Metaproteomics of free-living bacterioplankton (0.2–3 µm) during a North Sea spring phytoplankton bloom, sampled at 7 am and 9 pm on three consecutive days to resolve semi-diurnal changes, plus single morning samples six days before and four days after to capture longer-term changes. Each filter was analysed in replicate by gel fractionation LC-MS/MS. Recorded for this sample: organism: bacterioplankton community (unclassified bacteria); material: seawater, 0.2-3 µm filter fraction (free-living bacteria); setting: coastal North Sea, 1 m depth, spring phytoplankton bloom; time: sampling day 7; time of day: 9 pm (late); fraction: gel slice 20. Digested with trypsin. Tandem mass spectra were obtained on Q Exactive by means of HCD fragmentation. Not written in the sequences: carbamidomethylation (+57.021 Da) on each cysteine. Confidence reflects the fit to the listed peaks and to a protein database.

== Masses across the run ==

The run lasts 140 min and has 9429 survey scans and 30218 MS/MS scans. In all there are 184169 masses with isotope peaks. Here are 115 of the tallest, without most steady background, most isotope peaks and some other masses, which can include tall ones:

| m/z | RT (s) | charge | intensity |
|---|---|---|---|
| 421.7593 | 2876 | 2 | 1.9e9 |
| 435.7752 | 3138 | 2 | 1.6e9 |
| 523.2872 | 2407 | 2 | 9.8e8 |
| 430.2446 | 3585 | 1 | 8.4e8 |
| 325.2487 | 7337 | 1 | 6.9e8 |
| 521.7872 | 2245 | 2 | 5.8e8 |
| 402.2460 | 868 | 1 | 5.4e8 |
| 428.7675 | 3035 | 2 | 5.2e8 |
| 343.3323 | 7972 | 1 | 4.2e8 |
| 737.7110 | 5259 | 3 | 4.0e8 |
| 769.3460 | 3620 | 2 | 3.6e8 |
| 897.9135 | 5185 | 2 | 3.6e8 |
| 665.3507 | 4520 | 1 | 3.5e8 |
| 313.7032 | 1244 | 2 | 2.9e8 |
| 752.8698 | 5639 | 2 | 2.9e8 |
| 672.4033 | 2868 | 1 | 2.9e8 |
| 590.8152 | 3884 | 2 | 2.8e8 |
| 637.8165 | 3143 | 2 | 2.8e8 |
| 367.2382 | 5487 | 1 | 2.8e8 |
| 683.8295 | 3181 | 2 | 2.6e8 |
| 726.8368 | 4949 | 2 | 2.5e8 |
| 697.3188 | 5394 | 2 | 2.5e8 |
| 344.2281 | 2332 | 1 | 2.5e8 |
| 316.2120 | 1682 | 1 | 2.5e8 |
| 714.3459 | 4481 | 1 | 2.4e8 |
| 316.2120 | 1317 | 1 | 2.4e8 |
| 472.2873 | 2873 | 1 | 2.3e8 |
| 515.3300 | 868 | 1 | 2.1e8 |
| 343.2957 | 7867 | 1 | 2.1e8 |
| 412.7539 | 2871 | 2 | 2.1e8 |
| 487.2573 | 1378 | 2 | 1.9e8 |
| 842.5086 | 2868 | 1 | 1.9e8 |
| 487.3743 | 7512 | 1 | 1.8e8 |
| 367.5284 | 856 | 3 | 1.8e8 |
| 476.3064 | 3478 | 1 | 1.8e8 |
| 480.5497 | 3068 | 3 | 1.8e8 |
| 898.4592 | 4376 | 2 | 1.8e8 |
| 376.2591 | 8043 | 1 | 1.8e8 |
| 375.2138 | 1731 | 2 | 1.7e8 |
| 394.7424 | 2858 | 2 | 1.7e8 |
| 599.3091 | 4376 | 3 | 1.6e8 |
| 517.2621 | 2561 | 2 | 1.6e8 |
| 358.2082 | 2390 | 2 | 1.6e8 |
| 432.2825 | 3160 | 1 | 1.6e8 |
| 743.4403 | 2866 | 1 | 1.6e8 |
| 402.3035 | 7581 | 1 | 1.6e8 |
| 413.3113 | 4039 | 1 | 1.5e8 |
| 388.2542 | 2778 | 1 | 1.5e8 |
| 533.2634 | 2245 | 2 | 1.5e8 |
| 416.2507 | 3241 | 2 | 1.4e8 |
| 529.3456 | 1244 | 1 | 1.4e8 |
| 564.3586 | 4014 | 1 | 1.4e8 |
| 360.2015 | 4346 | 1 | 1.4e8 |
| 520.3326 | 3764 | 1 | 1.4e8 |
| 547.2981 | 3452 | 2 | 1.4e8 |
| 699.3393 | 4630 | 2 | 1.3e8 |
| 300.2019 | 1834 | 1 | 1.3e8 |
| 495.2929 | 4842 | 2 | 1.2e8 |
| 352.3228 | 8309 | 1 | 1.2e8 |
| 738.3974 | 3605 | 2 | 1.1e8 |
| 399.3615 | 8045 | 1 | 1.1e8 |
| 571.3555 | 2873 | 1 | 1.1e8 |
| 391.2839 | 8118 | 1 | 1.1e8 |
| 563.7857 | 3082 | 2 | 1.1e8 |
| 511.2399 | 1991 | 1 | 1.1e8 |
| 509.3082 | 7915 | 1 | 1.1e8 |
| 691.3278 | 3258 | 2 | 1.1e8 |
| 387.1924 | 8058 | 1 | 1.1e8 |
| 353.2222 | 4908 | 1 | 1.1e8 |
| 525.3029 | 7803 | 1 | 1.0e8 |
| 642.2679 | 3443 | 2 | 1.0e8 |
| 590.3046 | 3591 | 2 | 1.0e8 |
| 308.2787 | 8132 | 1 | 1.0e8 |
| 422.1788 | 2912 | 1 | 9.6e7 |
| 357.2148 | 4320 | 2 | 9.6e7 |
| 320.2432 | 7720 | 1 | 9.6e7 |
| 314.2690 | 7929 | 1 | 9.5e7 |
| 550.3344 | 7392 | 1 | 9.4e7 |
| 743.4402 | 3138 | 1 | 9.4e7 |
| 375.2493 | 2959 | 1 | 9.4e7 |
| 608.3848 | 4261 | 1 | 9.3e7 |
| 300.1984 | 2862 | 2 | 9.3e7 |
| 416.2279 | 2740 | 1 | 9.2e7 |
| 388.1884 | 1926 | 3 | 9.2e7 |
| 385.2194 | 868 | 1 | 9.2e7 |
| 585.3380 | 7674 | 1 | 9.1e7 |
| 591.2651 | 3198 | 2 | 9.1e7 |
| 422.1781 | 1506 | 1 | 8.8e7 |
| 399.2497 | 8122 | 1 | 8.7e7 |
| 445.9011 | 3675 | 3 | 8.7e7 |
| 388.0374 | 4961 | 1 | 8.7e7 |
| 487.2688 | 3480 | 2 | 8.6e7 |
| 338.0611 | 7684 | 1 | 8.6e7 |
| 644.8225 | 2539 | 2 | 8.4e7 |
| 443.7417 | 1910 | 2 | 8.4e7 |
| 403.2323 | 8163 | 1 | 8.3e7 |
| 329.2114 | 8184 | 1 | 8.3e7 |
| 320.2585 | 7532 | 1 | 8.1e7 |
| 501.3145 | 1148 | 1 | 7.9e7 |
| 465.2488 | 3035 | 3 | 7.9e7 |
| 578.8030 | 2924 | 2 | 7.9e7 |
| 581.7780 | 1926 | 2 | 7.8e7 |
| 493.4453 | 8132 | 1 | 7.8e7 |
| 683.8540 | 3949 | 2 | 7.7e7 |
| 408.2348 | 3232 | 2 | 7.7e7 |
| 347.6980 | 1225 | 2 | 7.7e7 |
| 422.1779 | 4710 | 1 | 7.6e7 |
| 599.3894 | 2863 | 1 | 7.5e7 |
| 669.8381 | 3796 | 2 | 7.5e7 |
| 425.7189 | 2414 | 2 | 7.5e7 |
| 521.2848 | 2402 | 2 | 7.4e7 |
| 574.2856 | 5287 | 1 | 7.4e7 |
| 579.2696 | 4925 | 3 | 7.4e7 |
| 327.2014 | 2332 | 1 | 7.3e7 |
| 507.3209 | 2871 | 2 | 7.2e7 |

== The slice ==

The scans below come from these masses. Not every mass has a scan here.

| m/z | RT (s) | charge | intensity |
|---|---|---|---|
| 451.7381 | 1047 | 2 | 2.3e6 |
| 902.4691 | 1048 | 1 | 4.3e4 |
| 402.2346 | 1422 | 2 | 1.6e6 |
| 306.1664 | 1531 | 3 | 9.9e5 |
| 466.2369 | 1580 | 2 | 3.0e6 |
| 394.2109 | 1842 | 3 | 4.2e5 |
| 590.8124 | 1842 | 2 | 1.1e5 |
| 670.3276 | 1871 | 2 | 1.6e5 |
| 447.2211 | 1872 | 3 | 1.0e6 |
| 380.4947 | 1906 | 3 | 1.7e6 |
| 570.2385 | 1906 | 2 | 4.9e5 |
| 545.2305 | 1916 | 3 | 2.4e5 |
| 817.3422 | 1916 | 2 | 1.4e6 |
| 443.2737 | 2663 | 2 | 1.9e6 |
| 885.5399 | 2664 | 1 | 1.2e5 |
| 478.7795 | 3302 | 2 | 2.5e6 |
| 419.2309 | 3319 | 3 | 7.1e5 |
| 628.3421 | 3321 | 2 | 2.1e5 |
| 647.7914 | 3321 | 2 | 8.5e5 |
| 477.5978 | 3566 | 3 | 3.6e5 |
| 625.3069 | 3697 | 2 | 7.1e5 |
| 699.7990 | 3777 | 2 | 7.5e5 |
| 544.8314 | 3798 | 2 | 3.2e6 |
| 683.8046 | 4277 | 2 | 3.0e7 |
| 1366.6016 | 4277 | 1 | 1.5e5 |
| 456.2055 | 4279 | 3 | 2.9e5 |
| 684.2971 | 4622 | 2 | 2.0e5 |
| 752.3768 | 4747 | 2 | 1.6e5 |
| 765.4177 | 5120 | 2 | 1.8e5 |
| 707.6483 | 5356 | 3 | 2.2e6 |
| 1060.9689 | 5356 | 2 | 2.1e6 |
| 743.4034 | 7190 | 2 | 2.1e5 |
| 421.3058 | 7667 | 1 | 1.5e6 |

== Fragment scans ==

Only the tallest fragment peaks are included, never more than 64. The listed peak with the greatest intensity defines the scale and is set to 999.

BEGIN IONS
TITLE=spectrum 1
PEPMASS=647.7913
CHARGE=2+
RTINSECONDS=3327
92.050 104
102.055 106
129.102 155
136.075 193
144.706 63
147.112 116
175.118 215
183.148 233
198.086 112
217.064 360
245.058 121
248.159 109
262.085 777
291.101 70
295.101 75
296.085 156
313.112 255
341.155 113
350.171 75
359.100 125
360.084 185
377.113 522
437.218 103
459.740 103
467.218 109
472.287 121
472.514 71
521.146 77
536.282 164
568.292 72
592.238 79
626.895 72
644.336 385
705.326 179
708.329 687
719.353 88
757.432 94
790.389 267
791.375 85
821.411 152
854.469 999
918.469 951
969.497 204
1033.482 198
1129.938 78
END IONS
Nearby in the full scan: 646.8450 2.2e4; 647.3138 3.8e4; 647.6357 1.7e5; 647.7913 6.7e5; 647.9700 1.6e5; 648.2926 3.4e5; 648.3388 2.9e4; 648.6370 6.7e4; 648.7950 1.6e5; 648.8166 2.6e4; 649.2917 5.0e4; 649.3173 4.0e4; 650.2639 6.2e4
Peptide call: M[Oxidation]NDPIGDM[Oxidation]LTR, probability 0.90 / M[Oxidation]NDPLGDM[Oxidation]LTR, probability 0.10
Leucine and isoleucine cannot be told apart here.
Assigned peaks (first sequence): 854.469 -> y8-64, 918.469 -> y8, 262.085 -> b2, 708.329 -> y6, 377.113 -> b3, 644.336 -> y6-64, 313.112 -> b3-64, 175.118 -> y1, 969.497 -> y9-64, 1033.482 -> y9, 360.084 -> b3-17, 536.282 -> y4, 821.411 -> y7, 359.100 -> b3-18, 472.287 -> y4-64, 245.058 -> b2-17, 198.086 -> b2-64, 459.740 -> y8^2

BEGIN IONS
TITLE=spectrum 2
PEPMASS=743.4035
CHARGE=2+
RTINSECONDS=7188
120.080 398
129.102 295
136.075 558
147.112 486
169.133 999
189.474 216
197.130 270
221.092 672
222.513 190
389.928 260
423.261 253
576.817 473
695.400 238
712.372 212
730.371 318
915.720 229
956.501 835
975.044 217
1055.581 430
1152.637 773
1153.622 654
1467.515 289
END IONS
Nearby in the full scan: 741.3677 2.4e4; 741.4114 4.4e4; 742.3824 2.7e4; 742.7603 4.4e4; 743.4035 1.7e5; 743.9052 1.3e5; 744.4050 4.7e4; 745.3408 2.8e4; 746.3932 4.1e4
Peptide call: YGLPVDFTAVLYK, probability 0.99
Assigned peaks: 169.133 -> internal PV-28, 956.501 -> y8, 1152.637 -> y10, 221.092 -> b2, 136.075 -> imm(Y), 147.112 -> y1, 576.817 -> y10^2, 1055.581 -> y9, 120.080 -> imm(F), 129.102 -> y1-18, 197.130 -> internal PV, 423.261 -> y3

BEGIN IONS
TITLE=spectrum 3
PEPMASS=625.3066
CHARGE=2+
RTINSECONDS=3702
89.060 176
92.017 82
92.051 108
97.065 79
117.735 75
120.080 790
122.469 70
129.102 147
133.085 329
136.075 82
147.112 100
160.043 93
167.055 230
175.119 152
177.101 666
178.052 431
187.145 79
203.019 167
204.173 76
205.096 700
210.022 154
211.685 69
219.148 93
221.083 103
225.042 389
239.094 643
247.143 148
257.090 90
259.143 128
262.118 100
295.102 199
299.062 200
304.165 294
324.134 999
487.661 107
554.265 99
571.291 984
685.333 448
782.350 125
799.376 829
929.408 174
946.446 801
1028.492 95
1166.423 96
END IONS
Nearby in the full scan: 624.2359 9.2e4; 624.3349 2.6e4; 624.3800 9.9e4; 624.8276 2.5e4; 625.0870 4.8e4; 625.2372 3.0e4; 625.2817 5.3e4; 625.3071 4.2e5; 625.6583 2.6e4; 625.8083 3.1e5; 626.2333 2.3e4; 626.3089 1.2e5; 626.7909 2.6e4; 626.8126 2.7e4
Peptide call: GFVFNNPNANR, probability 0.99
Assigned peaks: 571.291 -> y5, 799.376 -> y7, 946.446 -> y8, 120.080 -> imm(F), 205.096 -> b2, 177.101 -> a2, 685.333 -> y6, 304.165 -> b3, 175.119 -> y1, 247.143 -> internal FV, 782.350 -> y7-17, 262.118 -> internal FN, 554.265 -> y5-17, 1028.492 -> y9-17, 219.148 -> internal FV-28

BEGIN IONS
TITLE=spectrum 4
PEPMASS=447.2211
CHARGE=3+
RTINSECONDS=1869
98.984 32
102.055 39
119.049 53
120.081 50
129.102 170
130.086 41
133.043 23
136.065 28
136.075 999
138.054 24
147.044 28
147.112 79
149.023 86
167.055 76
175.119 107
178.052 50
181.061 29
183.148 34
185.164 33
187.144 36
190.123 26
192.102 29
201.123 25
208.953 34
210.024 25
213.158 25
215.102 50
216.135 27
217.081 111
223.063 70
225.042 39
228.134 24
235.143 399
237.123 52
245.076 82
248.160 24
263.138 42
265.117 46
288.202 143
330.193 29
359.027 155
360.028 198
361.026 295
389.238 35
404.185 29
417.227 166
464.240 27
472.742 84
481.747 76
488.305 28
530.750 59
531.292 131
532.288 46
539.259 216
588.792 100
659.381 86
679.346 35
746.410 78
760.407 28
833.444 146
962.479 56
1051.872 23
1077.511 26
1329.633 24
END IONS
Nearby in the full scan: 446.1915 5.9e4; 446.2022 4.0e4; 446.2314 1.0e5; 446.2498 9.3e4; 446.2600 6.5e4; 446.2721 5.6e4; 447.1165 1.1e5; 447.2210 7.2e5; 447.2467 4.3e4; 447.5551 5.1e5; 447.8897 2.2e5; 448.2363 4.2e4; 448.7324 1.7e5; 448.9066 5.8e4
Peptide call: YVDESSKNELR, probability 0.99
Assigned peaks: 136.075 -> imm(Y), 235.143 -> a2, 539.259 -> y9^2, 417.227 -> y7^2, 833.444 -> y7, 288.202 -> y2, 531.292 -> y4, 217.081 -> internal ES, 175.119 -> y1, 588.792 -> y10^2, 659.381 -> y5, 472.742 -> y8-18^2, 245.076 -> internal DE, 746.410 -> y6, 481.747 -> y8^2, 530.750 -> y9-17^2, 962.479 -> y8, 215.102 -> internal VD, 263.138 -> b2, 102.055 -> imm(E), 330.193 -> y5^2, 216.135 -> internal SK, 1077.511 -> y9

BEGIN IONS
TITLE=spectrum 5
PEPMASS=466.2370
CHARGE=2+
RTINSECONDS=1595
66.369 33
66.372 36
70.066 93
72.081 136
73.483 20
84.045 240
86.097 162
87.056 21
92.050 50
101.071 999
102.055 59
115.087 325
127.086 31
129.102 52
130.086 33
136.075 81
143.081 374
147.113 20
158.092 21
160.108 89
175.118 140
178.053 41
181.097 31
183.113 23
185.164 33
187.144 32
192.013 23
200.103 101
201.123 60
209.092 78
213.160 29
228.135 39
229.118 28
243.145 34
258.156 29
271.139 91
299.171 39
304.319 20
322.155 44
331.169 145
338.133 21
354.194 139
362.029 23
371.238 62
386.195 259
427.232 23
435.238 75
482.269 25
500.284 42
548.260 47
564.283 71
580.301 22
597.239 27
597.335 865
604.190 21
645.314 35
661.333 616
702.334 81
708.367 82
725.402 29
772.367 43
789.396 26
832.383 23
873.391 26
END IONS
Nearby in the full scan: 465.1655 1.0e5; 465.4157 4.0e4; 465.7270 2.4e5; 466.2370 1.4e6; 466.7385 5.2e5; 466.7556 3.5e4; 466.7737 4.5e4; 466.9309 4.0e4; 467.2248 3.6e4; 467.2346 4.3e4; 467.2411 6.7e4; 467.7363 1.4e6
Peptide call: AAQPELM[Oxidation]R, probability 0.50 / AAQPEIM[Oxidation]R, probability 0.50
Leucine and isoleucine cannot be told apart here.
Assigned peaks (first sequence): 101.071 -> imm(Q), 597.335 -> y5-64, 661.333 -> y5, 143.081 -> b2, 115.087 -> a2, 386.195 -> y6-18^2, 84.045 -> imm(E-18), 86.097 -> imm(L/I), 331.169 -> y5^2, 175.118 -> y1, 70.066 -> imm(P), 271.139 -> b3, 435.238 -> y3, 564.283 -> y4, 371.238 -> y3-64, 102.055 -> imm(E), 322.155 -> y2, 772.367 -> y6-17, 500.284 -> y4-64, 299.171 -> y5-64^2, 243.145 -> a3, 258.156 -> y2-64, 789.396 -> y6, 158.092 -> y1-17

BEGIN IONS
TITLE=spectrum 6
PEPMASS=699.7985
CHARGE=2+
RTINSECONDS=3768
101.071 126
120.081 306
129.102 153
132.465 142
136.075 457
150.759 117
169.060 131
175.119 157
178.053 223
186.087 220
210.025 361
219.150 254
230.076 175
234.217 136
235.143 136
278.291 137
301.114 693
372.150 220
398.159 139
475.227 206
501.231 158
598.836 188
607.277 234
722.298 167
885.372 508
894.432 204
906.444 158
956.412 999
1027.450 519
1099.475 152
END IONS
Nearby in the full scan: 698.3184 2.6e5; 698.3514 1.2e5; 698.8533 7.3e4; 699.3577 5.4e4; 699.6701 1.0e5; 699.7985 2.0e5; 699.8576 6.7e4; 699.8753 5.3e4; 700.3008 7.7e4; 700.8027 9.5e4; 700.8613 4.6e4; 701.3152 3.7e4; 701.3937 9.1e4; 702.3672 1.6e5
Peptide call: ANDAAAYDDW[Dioxidation]VR, probability 0.85 / something unlisted, probability 0.15
Assigned peaks: 956.412 -> y7, 301.114 -> b3, 1027.450 -> y8, 885.372 -> y6, 136.075 -> imm(Y), 607.277 -> y4, 186.087 -> b2, 372.150 -> b4, 475.227 -> y3-17, 230.076 -> internal ND, 722.298 -> y5, 175.119 -> y1, 169.060 -> b2-17

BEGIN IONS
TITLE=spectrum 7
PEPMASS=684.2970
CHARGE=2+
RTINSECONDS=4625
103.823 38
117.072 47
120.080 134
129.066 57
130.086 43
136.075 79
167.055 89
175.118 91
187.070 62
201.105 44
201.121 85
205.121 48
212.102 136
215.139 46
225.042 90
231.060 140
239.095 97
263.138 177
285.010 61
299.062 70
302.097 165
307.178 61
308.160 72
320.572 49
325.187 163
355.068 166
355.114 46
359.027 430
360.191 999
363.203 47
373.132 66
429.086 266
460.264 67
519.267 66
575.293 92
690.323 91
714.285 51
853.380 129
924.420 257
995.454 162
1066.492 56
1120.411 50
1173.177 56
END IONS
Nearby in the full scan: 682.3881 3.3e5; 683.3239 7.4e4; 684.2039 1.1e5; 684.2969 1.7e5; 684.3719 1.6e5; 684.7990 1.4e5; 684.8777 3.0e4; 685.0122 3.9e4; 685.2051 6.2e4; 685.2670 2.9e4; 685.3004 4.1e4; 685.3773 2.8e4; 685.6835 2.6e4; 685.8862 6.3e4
Peptide call: AN[Deamidated]DAAAYDDWVR, probability 0.98
Assigned peaks: 924.420 -> y7, 302.097 -> b3, 995.454 -> y8, 853.380 -> y6, 575.293 -> y4, 175.118 -> y1, 690.323 -> y5, 136.075 -> imm(Y), 460.264 -> y3, 373.132 -> b4, 187.070 -> b2, 1066.492 -> y9

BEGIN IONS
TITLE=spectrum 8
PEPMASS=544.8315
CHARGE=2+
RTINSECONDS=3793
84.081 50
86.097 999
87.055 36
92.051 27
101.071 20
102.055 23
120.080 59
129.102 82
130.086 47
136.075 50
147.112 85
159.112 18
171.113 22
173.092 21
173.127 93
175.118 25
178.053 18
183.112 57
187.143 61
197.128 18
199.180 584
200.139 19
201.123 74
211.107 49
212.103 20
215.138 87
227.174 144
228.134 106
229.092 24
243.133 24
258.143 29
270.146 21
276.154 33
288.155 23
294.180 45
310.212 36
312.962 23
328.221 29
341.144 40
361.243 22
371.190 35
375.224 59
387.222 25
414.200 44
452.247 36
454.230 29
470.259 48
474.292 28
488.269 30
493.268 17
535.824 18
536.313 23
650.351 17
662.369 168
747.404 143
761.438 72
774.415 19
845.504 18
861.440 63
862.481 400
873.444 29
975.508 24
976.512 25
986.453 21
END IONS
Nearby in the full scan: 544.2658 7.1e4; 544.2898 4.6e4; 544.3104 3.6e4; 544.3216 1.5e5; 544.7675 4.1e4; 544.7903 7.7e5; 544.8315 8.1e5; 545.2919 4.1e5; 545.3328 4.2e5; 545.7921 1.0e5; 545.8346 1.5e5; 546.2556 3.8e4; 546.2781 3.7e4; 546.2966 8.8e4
Peptide call: LITVSTVVEK, probability 0.99
Assigned peaks: 86.097 -> imm(L/I), 199.180 -> a2, 862.481 -> y8, 662.369 -> y6, 227.174 -> b2, 173.127 -> internal TV-28, 215.138 -> internal IT, 147.112 -> y1, 129.102 -> y1-18, 201.123 -> internal TV, 761.438 -> y7, 187.143 -> internal IT-28, 375.224 -> y3, 183.112 -> internal TV-18, 84.081 -> imm(K-17), 130.086 -> y1-17, 310.212 -> b3-18, 276.154 -> y2, 328.221 -> b3, 258.143 -> y2-18, 474.292 -> y4, 387.222 -> internal VSTV, 536.313 -> parent-17^2, 102.055 -> imm(E), 288.155 -> internal TVS, 270.146 -> internal TVS-18, 197.128 -> internal IT-18, 535.824 -> parent-18^2

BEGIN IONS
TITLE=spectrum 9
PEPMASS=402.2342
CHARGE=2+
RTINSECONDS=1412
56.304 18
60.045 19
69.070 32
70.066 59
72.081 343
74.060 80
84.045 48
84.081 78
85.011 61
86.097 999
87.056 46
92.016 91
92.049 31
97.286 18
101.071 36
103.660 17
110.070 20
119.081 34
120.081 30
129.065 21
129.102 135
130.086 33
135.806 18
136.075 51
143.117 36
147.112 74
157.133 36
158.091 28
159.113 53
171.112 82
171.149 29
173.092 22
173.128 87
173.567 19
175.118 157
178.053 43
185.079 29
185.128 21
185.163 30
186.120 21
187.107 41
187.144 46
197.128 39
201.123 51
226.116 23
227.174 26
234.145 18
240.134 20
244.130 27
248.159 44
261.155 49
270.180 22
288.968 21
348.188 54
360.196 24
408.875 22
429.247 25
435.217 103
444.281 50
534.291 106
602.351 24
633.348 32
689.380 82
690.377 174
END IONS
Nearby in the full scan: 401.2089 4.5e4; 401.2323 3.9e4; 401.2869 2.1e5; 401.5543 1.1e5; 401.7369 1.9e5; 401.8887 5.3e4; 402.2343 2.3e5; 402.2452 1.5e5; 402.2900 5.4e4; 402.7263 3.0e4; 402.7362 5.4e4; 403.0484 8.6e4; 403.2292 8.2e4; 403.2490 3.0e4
Peptide call: IGVVSSNK, probability 0.99
Assigned peaks: 86.097 -> imm(L/I), 72.081 -> imm(V), 690.377 -> y7, 129.102 -> y1-18, 534.291 -> y5, 435.217 -> y4, 171.112 -> b2, 84.081 -> imm(K-17), 147.112 -> y1, 348.188 -> y3, 159.113 -> internal VS-28, 261.155 -> y2, 87.056 -> imm(N), 187.107 -> internal VS, 143.117 -> a2, 130.086 -> y1-17, 633.348 -> y6, 244.130 -> y2-17, 270.180 -> b3, 60.045 -> imm(S)

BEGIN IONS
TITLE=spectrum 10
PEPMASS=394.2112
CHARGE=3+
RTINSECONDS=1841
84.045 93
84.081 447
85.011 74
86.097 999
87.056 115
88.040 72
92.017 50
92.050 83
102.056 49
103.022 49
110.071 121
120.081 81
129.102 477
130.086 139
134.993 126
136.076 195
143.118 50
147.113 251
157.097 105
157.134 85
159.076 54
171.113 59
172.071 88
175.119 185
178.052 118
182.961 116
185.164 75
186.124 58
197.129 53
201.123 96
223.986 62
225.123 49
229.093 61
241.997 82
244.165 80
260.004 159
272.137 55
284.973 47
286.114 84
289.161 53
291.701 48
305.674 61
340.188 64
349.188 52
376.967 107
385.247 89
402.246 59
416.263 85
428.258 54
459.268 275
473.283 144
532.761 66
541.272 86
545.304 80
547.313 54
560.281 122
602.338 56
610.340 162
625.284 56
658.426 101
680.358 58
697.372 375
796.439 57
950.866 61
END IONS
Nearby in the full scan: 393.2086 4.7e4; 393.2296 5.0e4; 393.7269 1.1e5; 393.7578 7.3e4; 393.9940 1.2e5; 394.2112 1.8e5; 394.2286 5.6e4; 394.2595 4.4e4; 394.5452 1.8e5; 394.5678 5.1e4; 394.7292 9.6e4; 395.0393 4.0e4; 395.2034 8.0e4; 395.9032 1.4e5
Peptide call: VGNNVSHALNR, probability 0.99
Assigned peaks: 86.097 -> imm(L/I), 129.102 -> a2, 697.372 -> y6, 175.119 -> y1, 610.340 -> y5, 473.283 -> y4, 110.071 -> imm(H), 87.056 -> imm(N), 157.097 -> b2, 172.071 -> internal GN, 541.272 -> y10^2, 286.114 -> internal GNN, 532.761 -> y10-17^2, 340.188 -> y6-18^2, 229.093 -> internal NN, 305.674 -> y5^2, 402.246 -> y3, 796.439 -> y7, 272.137 -> y2-17, 289.161 -> y2, 349.188 -> y6^2

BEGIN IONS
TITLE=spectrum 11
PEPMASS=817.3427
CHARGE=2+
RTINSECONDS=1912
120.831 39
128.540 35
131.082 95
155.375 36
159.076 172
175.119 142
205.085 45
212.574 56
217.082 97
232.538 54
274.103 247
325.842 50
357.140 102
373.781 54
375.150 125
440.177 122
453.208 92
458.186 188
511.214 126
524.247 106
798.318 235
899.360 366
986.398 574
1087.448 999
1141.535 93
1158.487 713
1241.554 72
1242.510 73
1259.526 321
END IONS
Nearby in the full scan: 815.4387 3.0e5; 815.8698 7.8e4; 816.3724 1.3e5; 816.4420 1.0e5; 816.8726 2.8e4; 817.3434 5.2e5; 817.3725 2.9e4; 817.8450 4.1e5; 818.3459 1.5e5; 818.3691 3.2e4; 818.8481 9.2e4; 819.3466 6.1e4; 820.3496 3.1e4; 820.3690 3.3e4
Peptide call: SADTTATSTNCAYDR, probability 0.99
Assigned peaks: 1087.448 -> y9, 1158.487 -> y10, 986.398 -> y8, 899.360 -> y7, 1259.526 -> y11, 274.103 -> b3, 798.318 -> y6, 458.186 -> b5-18, 159.076 -> b2, 175.119 -> y1, 375.150 -> b4, 524.247 -> y4, 357.140 -> b4-18, 217.082 -> internal DT, 131.082 -> a2, 453.208 -> y3, 1242.510 -> y11-17

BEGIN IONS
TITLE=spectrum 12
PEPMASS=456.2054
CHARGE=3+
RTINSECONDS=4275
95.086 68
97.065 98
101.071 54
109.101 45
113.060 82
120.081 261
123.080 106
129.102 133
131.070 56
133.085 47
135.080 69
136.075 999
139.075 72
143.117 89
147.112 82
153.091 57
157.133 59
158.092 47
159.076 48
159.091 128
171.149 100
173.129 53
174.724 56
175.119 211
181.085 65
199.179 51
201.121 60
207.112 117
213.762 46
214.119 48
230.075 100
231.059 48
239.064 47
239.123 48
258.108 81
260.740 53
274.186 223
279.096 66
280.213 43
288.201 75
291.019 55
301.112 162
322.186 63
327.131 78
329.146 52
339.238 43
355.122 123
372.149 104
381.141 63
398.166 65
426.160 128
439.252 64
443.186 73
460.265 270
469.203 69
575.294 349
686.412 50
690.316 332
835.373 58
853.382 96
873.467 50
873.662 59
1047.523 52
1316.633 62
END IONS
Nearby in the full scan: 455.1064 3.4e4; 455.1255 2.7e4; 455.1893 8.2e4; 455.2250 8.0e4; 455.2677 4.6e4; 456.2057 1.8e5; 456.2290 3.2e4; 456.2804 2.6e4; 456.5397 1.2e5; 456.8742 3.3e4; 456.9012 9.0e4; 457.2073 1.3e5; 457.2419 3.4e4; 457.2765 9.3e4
Compared with scan 7, the neutral mass is about 0.99 Da lighter. Recurring here: that scan's y1, y3, y4, y5 and y6. Shifted by that mass: that scan's b3 to 301.112, b4 to 372.149.
Peptide call: ANDAAAYDDWVR, probability 0.99
Assigned peaks: 136.075 -> imm(Y), 575.294 -> y4, 690.316 -> y5, 460.265 -> y3, 274.186 -> y2, 175.119 -> y1, 301.112 -> b3, 159.091 -> imm(W), 426.160 -> b5-17, 355.122 -> b4-17, 372.149 -> b4, 230.075 -> internal ND, 853.382 -> y6, 258.108 -> internal DAA, 443.186 -> b5, 279.096 -> internal YD, 835.373 -> y6-18, 329.146 -> internal DAAA, 214.119 -> internal AAA, 231.059 -> internal DD, 158.092 -> a2

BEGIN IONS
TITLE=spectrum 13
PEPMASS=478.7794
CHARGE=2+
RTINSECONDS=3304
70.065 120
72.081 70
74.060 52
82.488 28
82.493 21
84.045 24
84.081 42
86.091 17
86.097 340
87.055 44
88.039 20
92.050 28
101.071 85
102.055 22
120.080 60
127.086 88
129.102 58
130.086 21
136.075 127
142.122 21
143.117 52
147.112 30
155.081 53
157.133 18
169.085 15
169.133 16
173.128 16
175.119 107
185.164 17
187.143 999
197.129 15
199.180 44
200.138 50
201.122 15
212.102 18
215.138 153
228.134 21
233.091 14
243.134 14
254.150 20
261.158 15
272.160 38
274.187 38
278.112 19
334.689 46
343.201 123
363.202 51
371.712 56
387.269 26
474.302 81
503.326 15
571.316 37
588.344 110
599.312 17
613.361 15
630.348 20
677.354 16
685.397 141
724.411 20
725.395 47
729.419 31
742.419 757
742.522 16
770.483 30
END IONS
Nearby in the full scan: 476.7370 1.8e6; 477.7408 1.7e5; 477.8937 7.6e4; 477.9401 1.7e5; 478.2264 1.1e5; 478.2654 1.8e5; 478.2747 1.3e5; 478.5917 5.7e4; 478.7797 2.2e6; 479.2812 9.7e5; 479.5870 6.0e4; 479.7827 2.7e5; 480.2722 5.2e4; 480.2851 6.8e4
Peptide call: TIGPNSLVR, probability 0.99
Assigned peaks: 187.143 -> a2, 742.419 -> y7, 86.097 -> imm(L/I), 215.138 -> b2, 685.397 -> y6, 343.201 -> y6^2, 70.065 -> imm(P), 588.344 -> y5, 175.119 -> y1, 127.086 -> internal GP-28, 474.302 -> y4, 72.081 -> imm(V), 371.712 -> y7^2, 155.081 -> internal GP, 74.060 -> a1, 363.202 -> y7-17^2, 725.395 -> y7-17, 334.689 -> y6-17^2, 87.055 -> imm(N), 274.187 -> y2, 272.160 -> b3, 571.316 -> y5-17, 387.269 -> y3, 724.411 -> y7-18, 254.150 -> b3-18, 212.102 -> internal PN, 173.128 -> internal SL-28, 197.129 -> b2-18, 201.122 -> internal SL

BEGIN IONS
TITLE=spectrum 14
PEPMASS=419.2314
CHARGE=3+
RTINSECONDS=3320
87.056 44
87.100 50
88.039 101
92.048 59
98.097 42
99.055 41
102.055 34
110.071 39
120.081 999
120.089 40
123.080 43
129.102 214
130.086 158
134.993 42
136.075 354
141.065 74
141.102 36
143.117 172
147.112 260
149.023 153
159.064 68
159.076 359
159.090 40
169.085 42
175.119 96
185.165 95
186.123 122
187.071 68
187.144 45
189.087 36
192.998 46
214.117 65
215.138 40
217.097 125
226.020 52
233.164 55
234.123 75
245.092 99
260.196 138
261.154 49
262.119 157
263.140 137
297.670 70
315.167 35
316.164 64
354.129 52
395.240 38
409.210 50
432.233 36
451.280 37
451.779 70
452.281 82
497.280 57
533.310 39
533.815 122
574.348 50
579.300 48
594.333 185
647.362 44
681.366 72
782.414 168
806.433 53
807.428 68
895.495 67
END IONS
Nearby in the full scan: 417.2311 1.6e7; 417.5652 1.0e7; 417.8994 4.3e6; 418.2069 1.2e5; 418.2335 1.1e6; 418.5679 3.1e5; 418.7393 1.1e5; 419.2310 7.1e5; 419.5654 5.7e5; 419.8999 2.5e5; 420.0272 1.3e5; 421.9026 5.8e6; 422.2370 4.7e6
Peptide call: FNVLTSPHVNK, probability 0.99
Assigned peaks: 120.081 -> imm(F), 147.112 -> y1, 129.102 -> y1-18, 594.333 -> y5, 782.414 -> y7, 130.086 -> y1-17, 262.119 -> b2, 245.092 -> b2-17, 234.123 -> a2, 681.366 -> y6, 297.670 -> y5^2, 895.495 -> y8, 497.280 -> y4, 261.154 -> y2, 87.056 -> imm(N), 110.071 -> imm(H)

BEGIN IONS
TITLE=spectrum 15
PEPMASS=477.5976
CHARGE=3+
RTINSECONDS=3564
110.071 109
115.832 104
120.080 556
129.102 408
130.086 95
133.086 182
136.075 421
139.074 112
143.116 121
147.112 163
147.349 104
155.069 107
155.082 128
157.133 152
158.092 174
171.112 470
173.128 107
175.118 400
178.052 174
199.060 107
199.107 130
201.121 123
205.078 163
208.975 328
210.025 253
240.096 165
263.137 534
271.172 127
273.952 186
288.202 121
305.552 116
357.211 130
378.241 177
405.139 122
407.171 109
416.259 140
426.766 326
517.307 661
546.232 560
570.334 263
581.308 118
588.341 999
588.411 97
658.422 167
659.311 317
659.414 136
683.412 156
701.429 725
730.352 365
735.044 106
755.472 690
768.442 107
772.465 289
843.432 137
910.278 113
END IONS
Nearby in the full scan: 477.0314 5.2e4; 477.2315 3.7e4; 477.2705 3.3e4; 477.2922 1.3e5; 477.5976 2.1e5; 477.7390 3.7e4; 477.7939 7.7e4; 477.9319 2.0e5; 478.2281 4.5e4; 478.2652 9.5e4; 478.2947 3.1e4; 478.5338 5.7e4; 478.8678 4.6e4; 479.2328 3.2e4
Peptide call: unidentified

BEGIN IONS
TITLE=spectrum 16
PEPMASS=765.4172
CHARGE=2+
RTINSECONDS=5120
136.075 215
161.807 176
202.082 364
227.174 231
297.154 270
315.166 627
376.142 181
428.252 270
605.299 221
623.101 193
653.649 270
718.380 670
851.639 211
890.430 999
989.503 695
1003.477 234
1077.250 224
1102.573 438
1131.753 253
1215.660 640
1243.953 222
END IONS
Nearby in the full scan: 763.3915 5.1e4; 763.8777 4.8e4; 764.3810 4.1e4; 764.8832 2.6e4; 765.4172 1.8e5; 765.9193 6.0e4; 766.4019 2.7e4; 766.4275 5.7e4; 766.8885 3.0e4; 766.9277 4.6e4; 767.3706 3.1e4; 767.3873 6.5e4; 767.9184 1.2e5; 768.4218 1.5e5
Peptide call: VSQIIGPVIDVEFN, probability 0.45 / SLNLEEEGQVKKR, probability 0.10 / something unlisted, probability 0.45
More than one sequence is compatible with the scan.
Assigned peaks (first sequence): 989.503 -> y9, 1215.660 -> y11, 315.166 -> b3, 1102.573 -> y10, 297.154 -> b3-18, 428.252 -> b4

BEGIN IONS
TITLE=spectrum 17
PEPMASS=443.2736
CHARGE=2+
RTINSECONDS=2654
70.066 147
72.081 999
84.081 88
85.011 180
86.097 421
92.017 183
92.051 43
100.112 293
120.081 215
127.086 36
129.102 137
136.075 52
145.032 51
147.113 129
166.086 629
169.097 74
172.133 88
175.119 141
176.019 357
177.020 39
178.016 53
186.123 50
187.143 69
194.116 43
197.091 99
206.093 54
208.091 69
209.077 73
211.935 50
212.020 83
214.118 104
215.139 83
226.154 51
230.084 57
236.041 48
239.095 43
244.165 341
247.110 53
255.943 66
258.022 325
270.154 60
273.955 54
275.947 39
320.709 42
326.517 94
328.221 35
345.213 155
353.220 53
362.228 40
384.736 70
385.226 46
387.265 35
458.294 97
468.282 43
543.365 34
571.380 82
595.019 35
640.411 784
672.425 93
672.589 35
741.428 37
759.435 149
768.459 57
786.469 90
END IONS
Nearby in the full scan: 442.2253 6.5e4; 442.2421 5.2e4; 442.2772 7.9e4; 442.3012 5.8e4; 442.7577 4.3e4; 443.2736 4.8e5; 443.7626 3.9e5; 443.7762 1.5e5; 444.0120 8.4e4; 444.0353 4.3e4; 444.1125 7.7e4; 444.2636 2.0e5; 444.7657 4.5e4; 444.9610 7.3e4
Peptide call: VNTLITPK, probability 0.98
Assigned peaks: 72.081 -> imm(V), 86.097 -> imm(L/I), 244.165 -> y2, 345.213 -> y3, 70.066 -> imm(P), 129.102 -> y1-18, 147.113 -> y1, 214.118 -> b2, 197.091 -> b2-17, 458.294 -> y4, 672.425 -> y6, 786.469 -> y7, 84.081 -> imm(K-17), 571.380 -> y5, 384.736 -> y7-18^2, 768.459 -> y7-18, 226.154 -> y2-18, 186.123 -> a2, 385.226 -> y7-17^2, 328.221 -> internal TLI

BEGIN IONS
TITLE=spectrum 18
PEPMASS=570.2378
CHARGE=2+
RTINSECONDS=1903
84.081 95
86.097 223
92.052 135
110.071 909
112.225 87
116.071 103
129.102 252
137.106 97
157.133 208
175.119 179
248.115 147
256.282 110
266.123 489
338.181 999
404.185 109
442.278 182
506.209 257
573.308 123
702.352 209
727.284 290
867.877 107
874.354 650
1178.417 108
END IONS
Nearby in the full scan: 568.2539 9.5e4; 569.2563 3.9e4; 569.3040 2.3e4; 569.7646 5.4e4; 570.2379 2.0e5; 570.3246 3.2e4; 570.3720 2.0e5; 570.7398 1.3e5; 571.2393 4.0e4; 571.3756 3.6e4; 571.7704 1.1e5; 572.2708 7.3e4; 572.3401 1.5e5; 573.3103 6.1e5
Peptide call: AGHFNCDYR, probability 0.99
Assigned peaks: 338.181 -> y2, 110.071 -> imm(H), 874.354 -> y6, 266.123 -> b3, 727.284 -> y5, 506.209 -> y7^2, 175.119 -> y1, 248.115 -> b3-18

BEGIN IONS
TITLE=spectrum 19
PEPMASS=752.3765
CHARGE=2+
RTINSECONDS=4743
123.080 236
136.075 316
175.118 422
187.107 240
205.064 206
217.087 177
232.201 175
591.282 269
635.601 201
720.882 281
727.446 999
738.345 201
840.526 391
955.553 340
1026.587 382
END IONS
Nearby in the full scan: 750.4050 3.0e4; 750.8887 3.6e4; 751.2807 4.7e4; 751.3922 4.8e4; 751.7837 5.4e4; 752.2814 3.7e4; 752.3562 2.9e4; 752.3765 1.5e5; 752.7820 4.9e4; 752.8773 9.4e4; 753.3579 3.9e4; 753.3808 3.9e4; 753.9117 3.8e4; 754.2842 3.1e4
Peptide call: M[Oxidation]GGDTADIPLLTQR, probability 0.90
Assigned peaks: 727.446 -> y6, 175.118 -> y1, 840.526 -> y7, 1026.587 -> y9, 955.553 -> y8, 205.064 -> b2

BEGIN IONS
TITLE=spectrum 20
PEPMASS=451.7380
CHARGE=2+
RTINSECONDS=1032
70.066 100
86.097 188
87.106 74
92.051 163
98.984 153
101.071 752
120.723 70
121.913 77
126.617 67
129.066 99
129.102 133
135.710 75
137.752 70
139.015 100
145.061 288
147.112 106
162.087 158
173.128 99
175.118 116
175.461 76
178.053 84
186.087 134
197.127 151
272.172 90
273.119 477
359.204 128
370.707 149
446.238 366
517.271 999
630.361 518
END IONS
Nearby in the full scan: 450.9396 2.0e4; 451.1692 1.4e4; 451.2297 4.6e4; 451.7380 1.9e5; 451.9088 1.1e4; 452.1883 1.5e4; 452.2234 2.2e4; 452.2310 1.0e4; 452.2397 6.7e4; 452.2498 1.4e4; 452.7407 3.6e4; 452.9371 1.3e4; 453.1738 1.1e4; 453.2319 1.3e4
Peptide call: SGQIASSPR, probability 0.99
Assigned peaks: 517.271 -> y5, 101.071 -> imm(Q), 630.361 -> y6, 273.119 -> b3, 446.238 -> y4, 145.061 -> b2, 86.097 -> imm(L/I), 370.707 -> y7-18^2, 186.087 -> internal GQ, 359.204 -> y3, 175.118 -> y1, 70.066 -> imm(P), 272.172 -> y2

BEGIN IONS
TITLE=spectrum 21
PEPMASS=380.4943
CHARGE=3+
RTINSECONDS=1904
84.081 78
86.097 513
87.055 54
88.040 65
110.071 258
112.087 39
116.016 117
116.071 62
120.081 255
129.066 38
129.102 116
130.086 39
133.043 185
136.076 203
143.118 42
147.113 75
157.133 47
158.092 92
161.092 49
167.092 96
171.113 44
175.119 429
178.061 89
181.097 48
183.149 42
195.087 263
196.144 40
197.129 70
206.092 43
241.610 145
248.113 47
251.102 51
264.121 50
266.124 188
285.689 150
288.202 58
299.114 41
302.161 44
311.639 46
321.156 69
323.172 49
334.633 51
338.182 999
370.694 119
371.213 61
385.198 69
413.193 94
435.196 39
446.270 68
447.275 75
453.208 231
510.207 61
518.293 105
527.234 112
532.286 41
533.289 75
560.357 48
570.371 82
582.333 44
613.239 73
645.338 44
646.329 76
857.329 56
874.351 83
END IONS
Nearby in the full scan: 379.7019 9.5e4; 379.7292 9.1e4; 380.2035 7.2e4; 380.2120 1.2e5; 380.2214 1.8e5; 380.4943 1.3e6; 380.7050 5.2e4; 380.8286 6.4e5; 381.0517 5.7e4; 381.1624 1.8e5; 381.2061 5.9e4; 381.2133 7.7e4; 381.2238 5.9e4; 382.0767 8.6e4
Same neutral mass as scan 18, at another charge and at about the same time. The peaks in common include that scan's b3, y1, y2 and y6.
Peptide call: AGHFNCDYR, probability 0.99
Assigned peaks: 338.182 -> y2, 175.119 -> y1, 195.087 -> internal GH, 110.071 -> imm(H), 120.081 -> imm(F), 453.208 -> y3, 136.076 -> imm(Y), 266.124 -> b3, 133.043 -> imm(C(cam)), 527.234 -> b5, 167.092 -> internal GH-28, 413.193 -> b4, 158.092 -> y1-17, 874.351 -> y6, 613.239 -> y4, 385.198 -> a4, 321.156 -> y2-17, 88.040 -> imm(D), 510.207 -> b5-17, 857.329 -> y6-17, 87.055 -> imm(N), 264.121 -> b5^2, 248.113 -> b3-18, 112.087 -> imm(R-17), 435.196 -> y3-18, 129.066 -> b2

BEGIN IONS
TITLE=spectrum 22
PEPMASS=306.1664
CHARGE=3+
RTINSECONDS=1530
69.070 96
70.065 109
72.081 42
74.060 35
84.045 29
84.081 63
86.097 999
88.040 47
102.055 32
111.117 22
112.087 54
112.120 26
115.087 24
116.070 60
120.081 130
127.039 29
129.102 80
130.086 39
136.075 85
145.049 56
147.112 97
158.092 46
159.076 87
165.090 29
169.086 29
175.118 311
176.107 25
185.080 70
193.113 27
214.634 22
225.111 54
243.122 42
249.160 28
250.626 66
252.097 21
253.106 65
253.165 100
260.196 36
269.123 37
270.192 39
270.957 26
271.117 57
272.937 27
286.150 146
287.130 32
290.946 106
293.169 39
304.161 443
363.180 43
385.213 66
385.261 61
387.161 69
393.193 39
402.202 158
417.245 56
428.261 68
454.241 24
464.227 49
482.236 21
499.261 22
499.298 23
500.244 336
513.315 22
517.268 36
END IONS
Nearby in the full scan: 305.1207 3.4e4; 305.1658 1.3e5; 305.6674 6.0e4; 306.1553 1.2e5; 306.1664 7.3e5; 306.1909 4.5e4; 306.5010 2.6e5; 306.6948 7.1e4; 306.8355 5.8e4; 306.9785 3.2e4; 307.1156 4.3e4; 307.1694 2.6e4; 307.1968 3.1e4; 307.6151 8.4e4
Peptide call: unidentified

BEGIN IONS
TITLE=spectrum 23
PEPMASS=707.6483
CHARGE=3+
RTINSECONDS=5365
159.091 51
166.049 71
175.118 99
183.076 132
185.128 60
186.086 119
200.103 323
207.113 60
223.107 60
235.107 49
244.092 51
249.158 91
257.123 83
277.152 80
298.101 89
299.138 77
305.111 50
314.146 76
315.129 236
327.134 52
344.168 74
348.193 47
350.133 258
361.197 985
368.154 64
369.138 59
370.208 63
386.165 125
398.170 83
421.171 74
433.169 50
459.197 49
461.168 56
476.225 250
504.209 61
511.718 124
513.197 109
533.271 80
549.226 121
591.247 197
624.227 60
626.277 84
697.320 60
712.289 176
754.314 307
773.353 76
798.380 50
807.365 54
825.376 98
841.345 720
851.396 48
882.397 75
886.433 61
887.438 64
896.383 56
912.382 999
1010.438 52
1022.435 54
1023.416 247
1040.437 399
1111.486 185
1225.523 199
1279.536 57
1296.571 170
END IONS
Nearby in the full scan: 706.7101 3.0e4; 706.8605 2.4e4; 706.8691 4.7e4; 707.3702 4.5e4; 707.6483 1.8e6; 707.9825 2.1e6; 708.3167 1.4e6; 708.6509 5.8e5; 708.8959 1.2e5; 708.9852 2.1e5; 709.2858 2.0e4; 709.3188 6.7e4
Peptide call: AQDAYYLANAQASYDDWR, probability 0.99
Assigned peaks: 912.382 -> y7, 361.197 -> y2, 841.345 -> y6, 1040.437 -> y8, 200.103 -> b2, 754.314 -> y5, 350.133 -> internal DAY, 476.225 -> y3, 1023.416 -> y8-17, 315.129 -> b3, 1225.523 -> y10, 591.247 -> y4, 1111.486 -> y9, 712.289 -> b6, 1296.571 -> y11, 183.076 -> b2-17, 386.165 -> b4, 511.718 -> y8-18^2, 549.226 -> b5, 186.086 -> internal AN, 513.197 -> internal DAYY, 175.118 -> y1, 825.376 -> b7, 249.158 -> internal YL-28, 298.101 -> b3-17, 257.123 -> internal ANA, 398.170 -> internal AYY, 277.152 -> internal YL, 299.138 -> internal YY-28, 314.146 -> internal NAQ, 421.171 -> y6^2, 344.168 -> y2-17, 368.154 -> b4-18, 370.208 -> internal LANA, 207.113 -> internal AY-28, 185.128 -> internal LA, 369.138 -> b4-17, 1279.536 -> y11-17, 807.365 -> b7-18, 1022.435 -> y8-18, 327.134 -> internal YY, 159.091 -> imm(W), 244.092 -> internal QD, 235.107 -> internal AY, 459.197 -> y3-17, 348.193 -> internal YLA

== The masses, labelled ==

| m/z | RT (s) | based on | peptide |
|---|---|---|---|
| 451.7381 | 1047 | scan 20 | SGQIASSPR |
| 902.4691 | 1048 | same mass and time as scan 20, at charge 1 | SGQIASSPR |
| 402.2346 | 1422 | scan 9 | IGVVSSNK |
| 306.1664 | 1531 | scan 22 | not assigned |
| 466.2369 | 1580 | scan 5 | AAQPELM[Oxidation]R (I or L uncertain) |
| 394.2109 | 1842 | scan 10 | VGNNVSHALNR |
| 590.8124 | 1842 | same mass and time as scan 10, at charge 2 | VGNNVSHALNR |
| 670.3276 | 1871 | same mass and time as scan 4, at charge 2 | YVDESSKNELR |
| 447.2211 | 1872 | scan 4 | YVDESSKNELR |
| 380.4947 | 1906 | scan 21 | AGHFNCDYR |
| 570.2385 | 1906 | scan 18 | AGHFNCDYR |
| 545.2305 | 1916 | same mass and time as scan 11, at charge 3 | SADTTATSTNCAYDR |
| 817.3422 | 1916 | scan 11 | SADTTATSTNCAYDR |
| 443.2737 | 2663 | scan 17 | VNTLITPK |
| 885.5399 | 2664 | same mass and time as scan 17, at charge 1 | VNTLITPK |
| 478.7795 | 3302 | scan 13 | TIGPNSLVR |
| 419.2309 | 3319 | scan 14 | FNVLTSPHVNK |
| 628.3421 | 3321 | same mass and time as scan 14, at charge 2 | FNVLTSPHVNK |
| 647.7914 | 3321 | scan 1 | M[Oxidation]NDPIGDM[Oxidation]LTR |
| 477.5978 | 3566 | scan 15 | not assigned |
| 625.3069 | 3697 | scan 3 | GFVFNNPNANR |
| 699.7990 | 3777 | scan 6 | ANDAAAYDDW[Dioxidation]VR |
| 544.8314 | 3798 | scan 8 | LITVSTVVEK |
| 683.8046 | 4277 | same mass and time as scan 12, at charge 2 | ANDAAAYDDWVR |
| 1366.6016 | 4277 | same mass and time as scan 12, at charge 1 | ANDAAAYDDWVR |
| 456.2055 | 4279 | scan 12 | ANDAAAYDDWVR |
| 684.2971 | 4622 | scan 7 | AN[Deamidated]DAAAYDDWVR |
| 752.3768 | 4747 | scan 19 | M[Oxidation]GGDTADIPLLTQR |
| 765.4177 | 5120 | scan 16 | VSQIIGPVIDVEFN (only a guess) |
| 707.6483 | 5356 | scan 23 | AQDAYYLANAQASYDDWR |
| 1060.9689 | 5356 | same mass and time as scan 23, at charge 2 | AQDAYYLANAQASYDDWR |
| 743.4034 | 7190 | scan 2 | YGLPVDFTAVLYK |
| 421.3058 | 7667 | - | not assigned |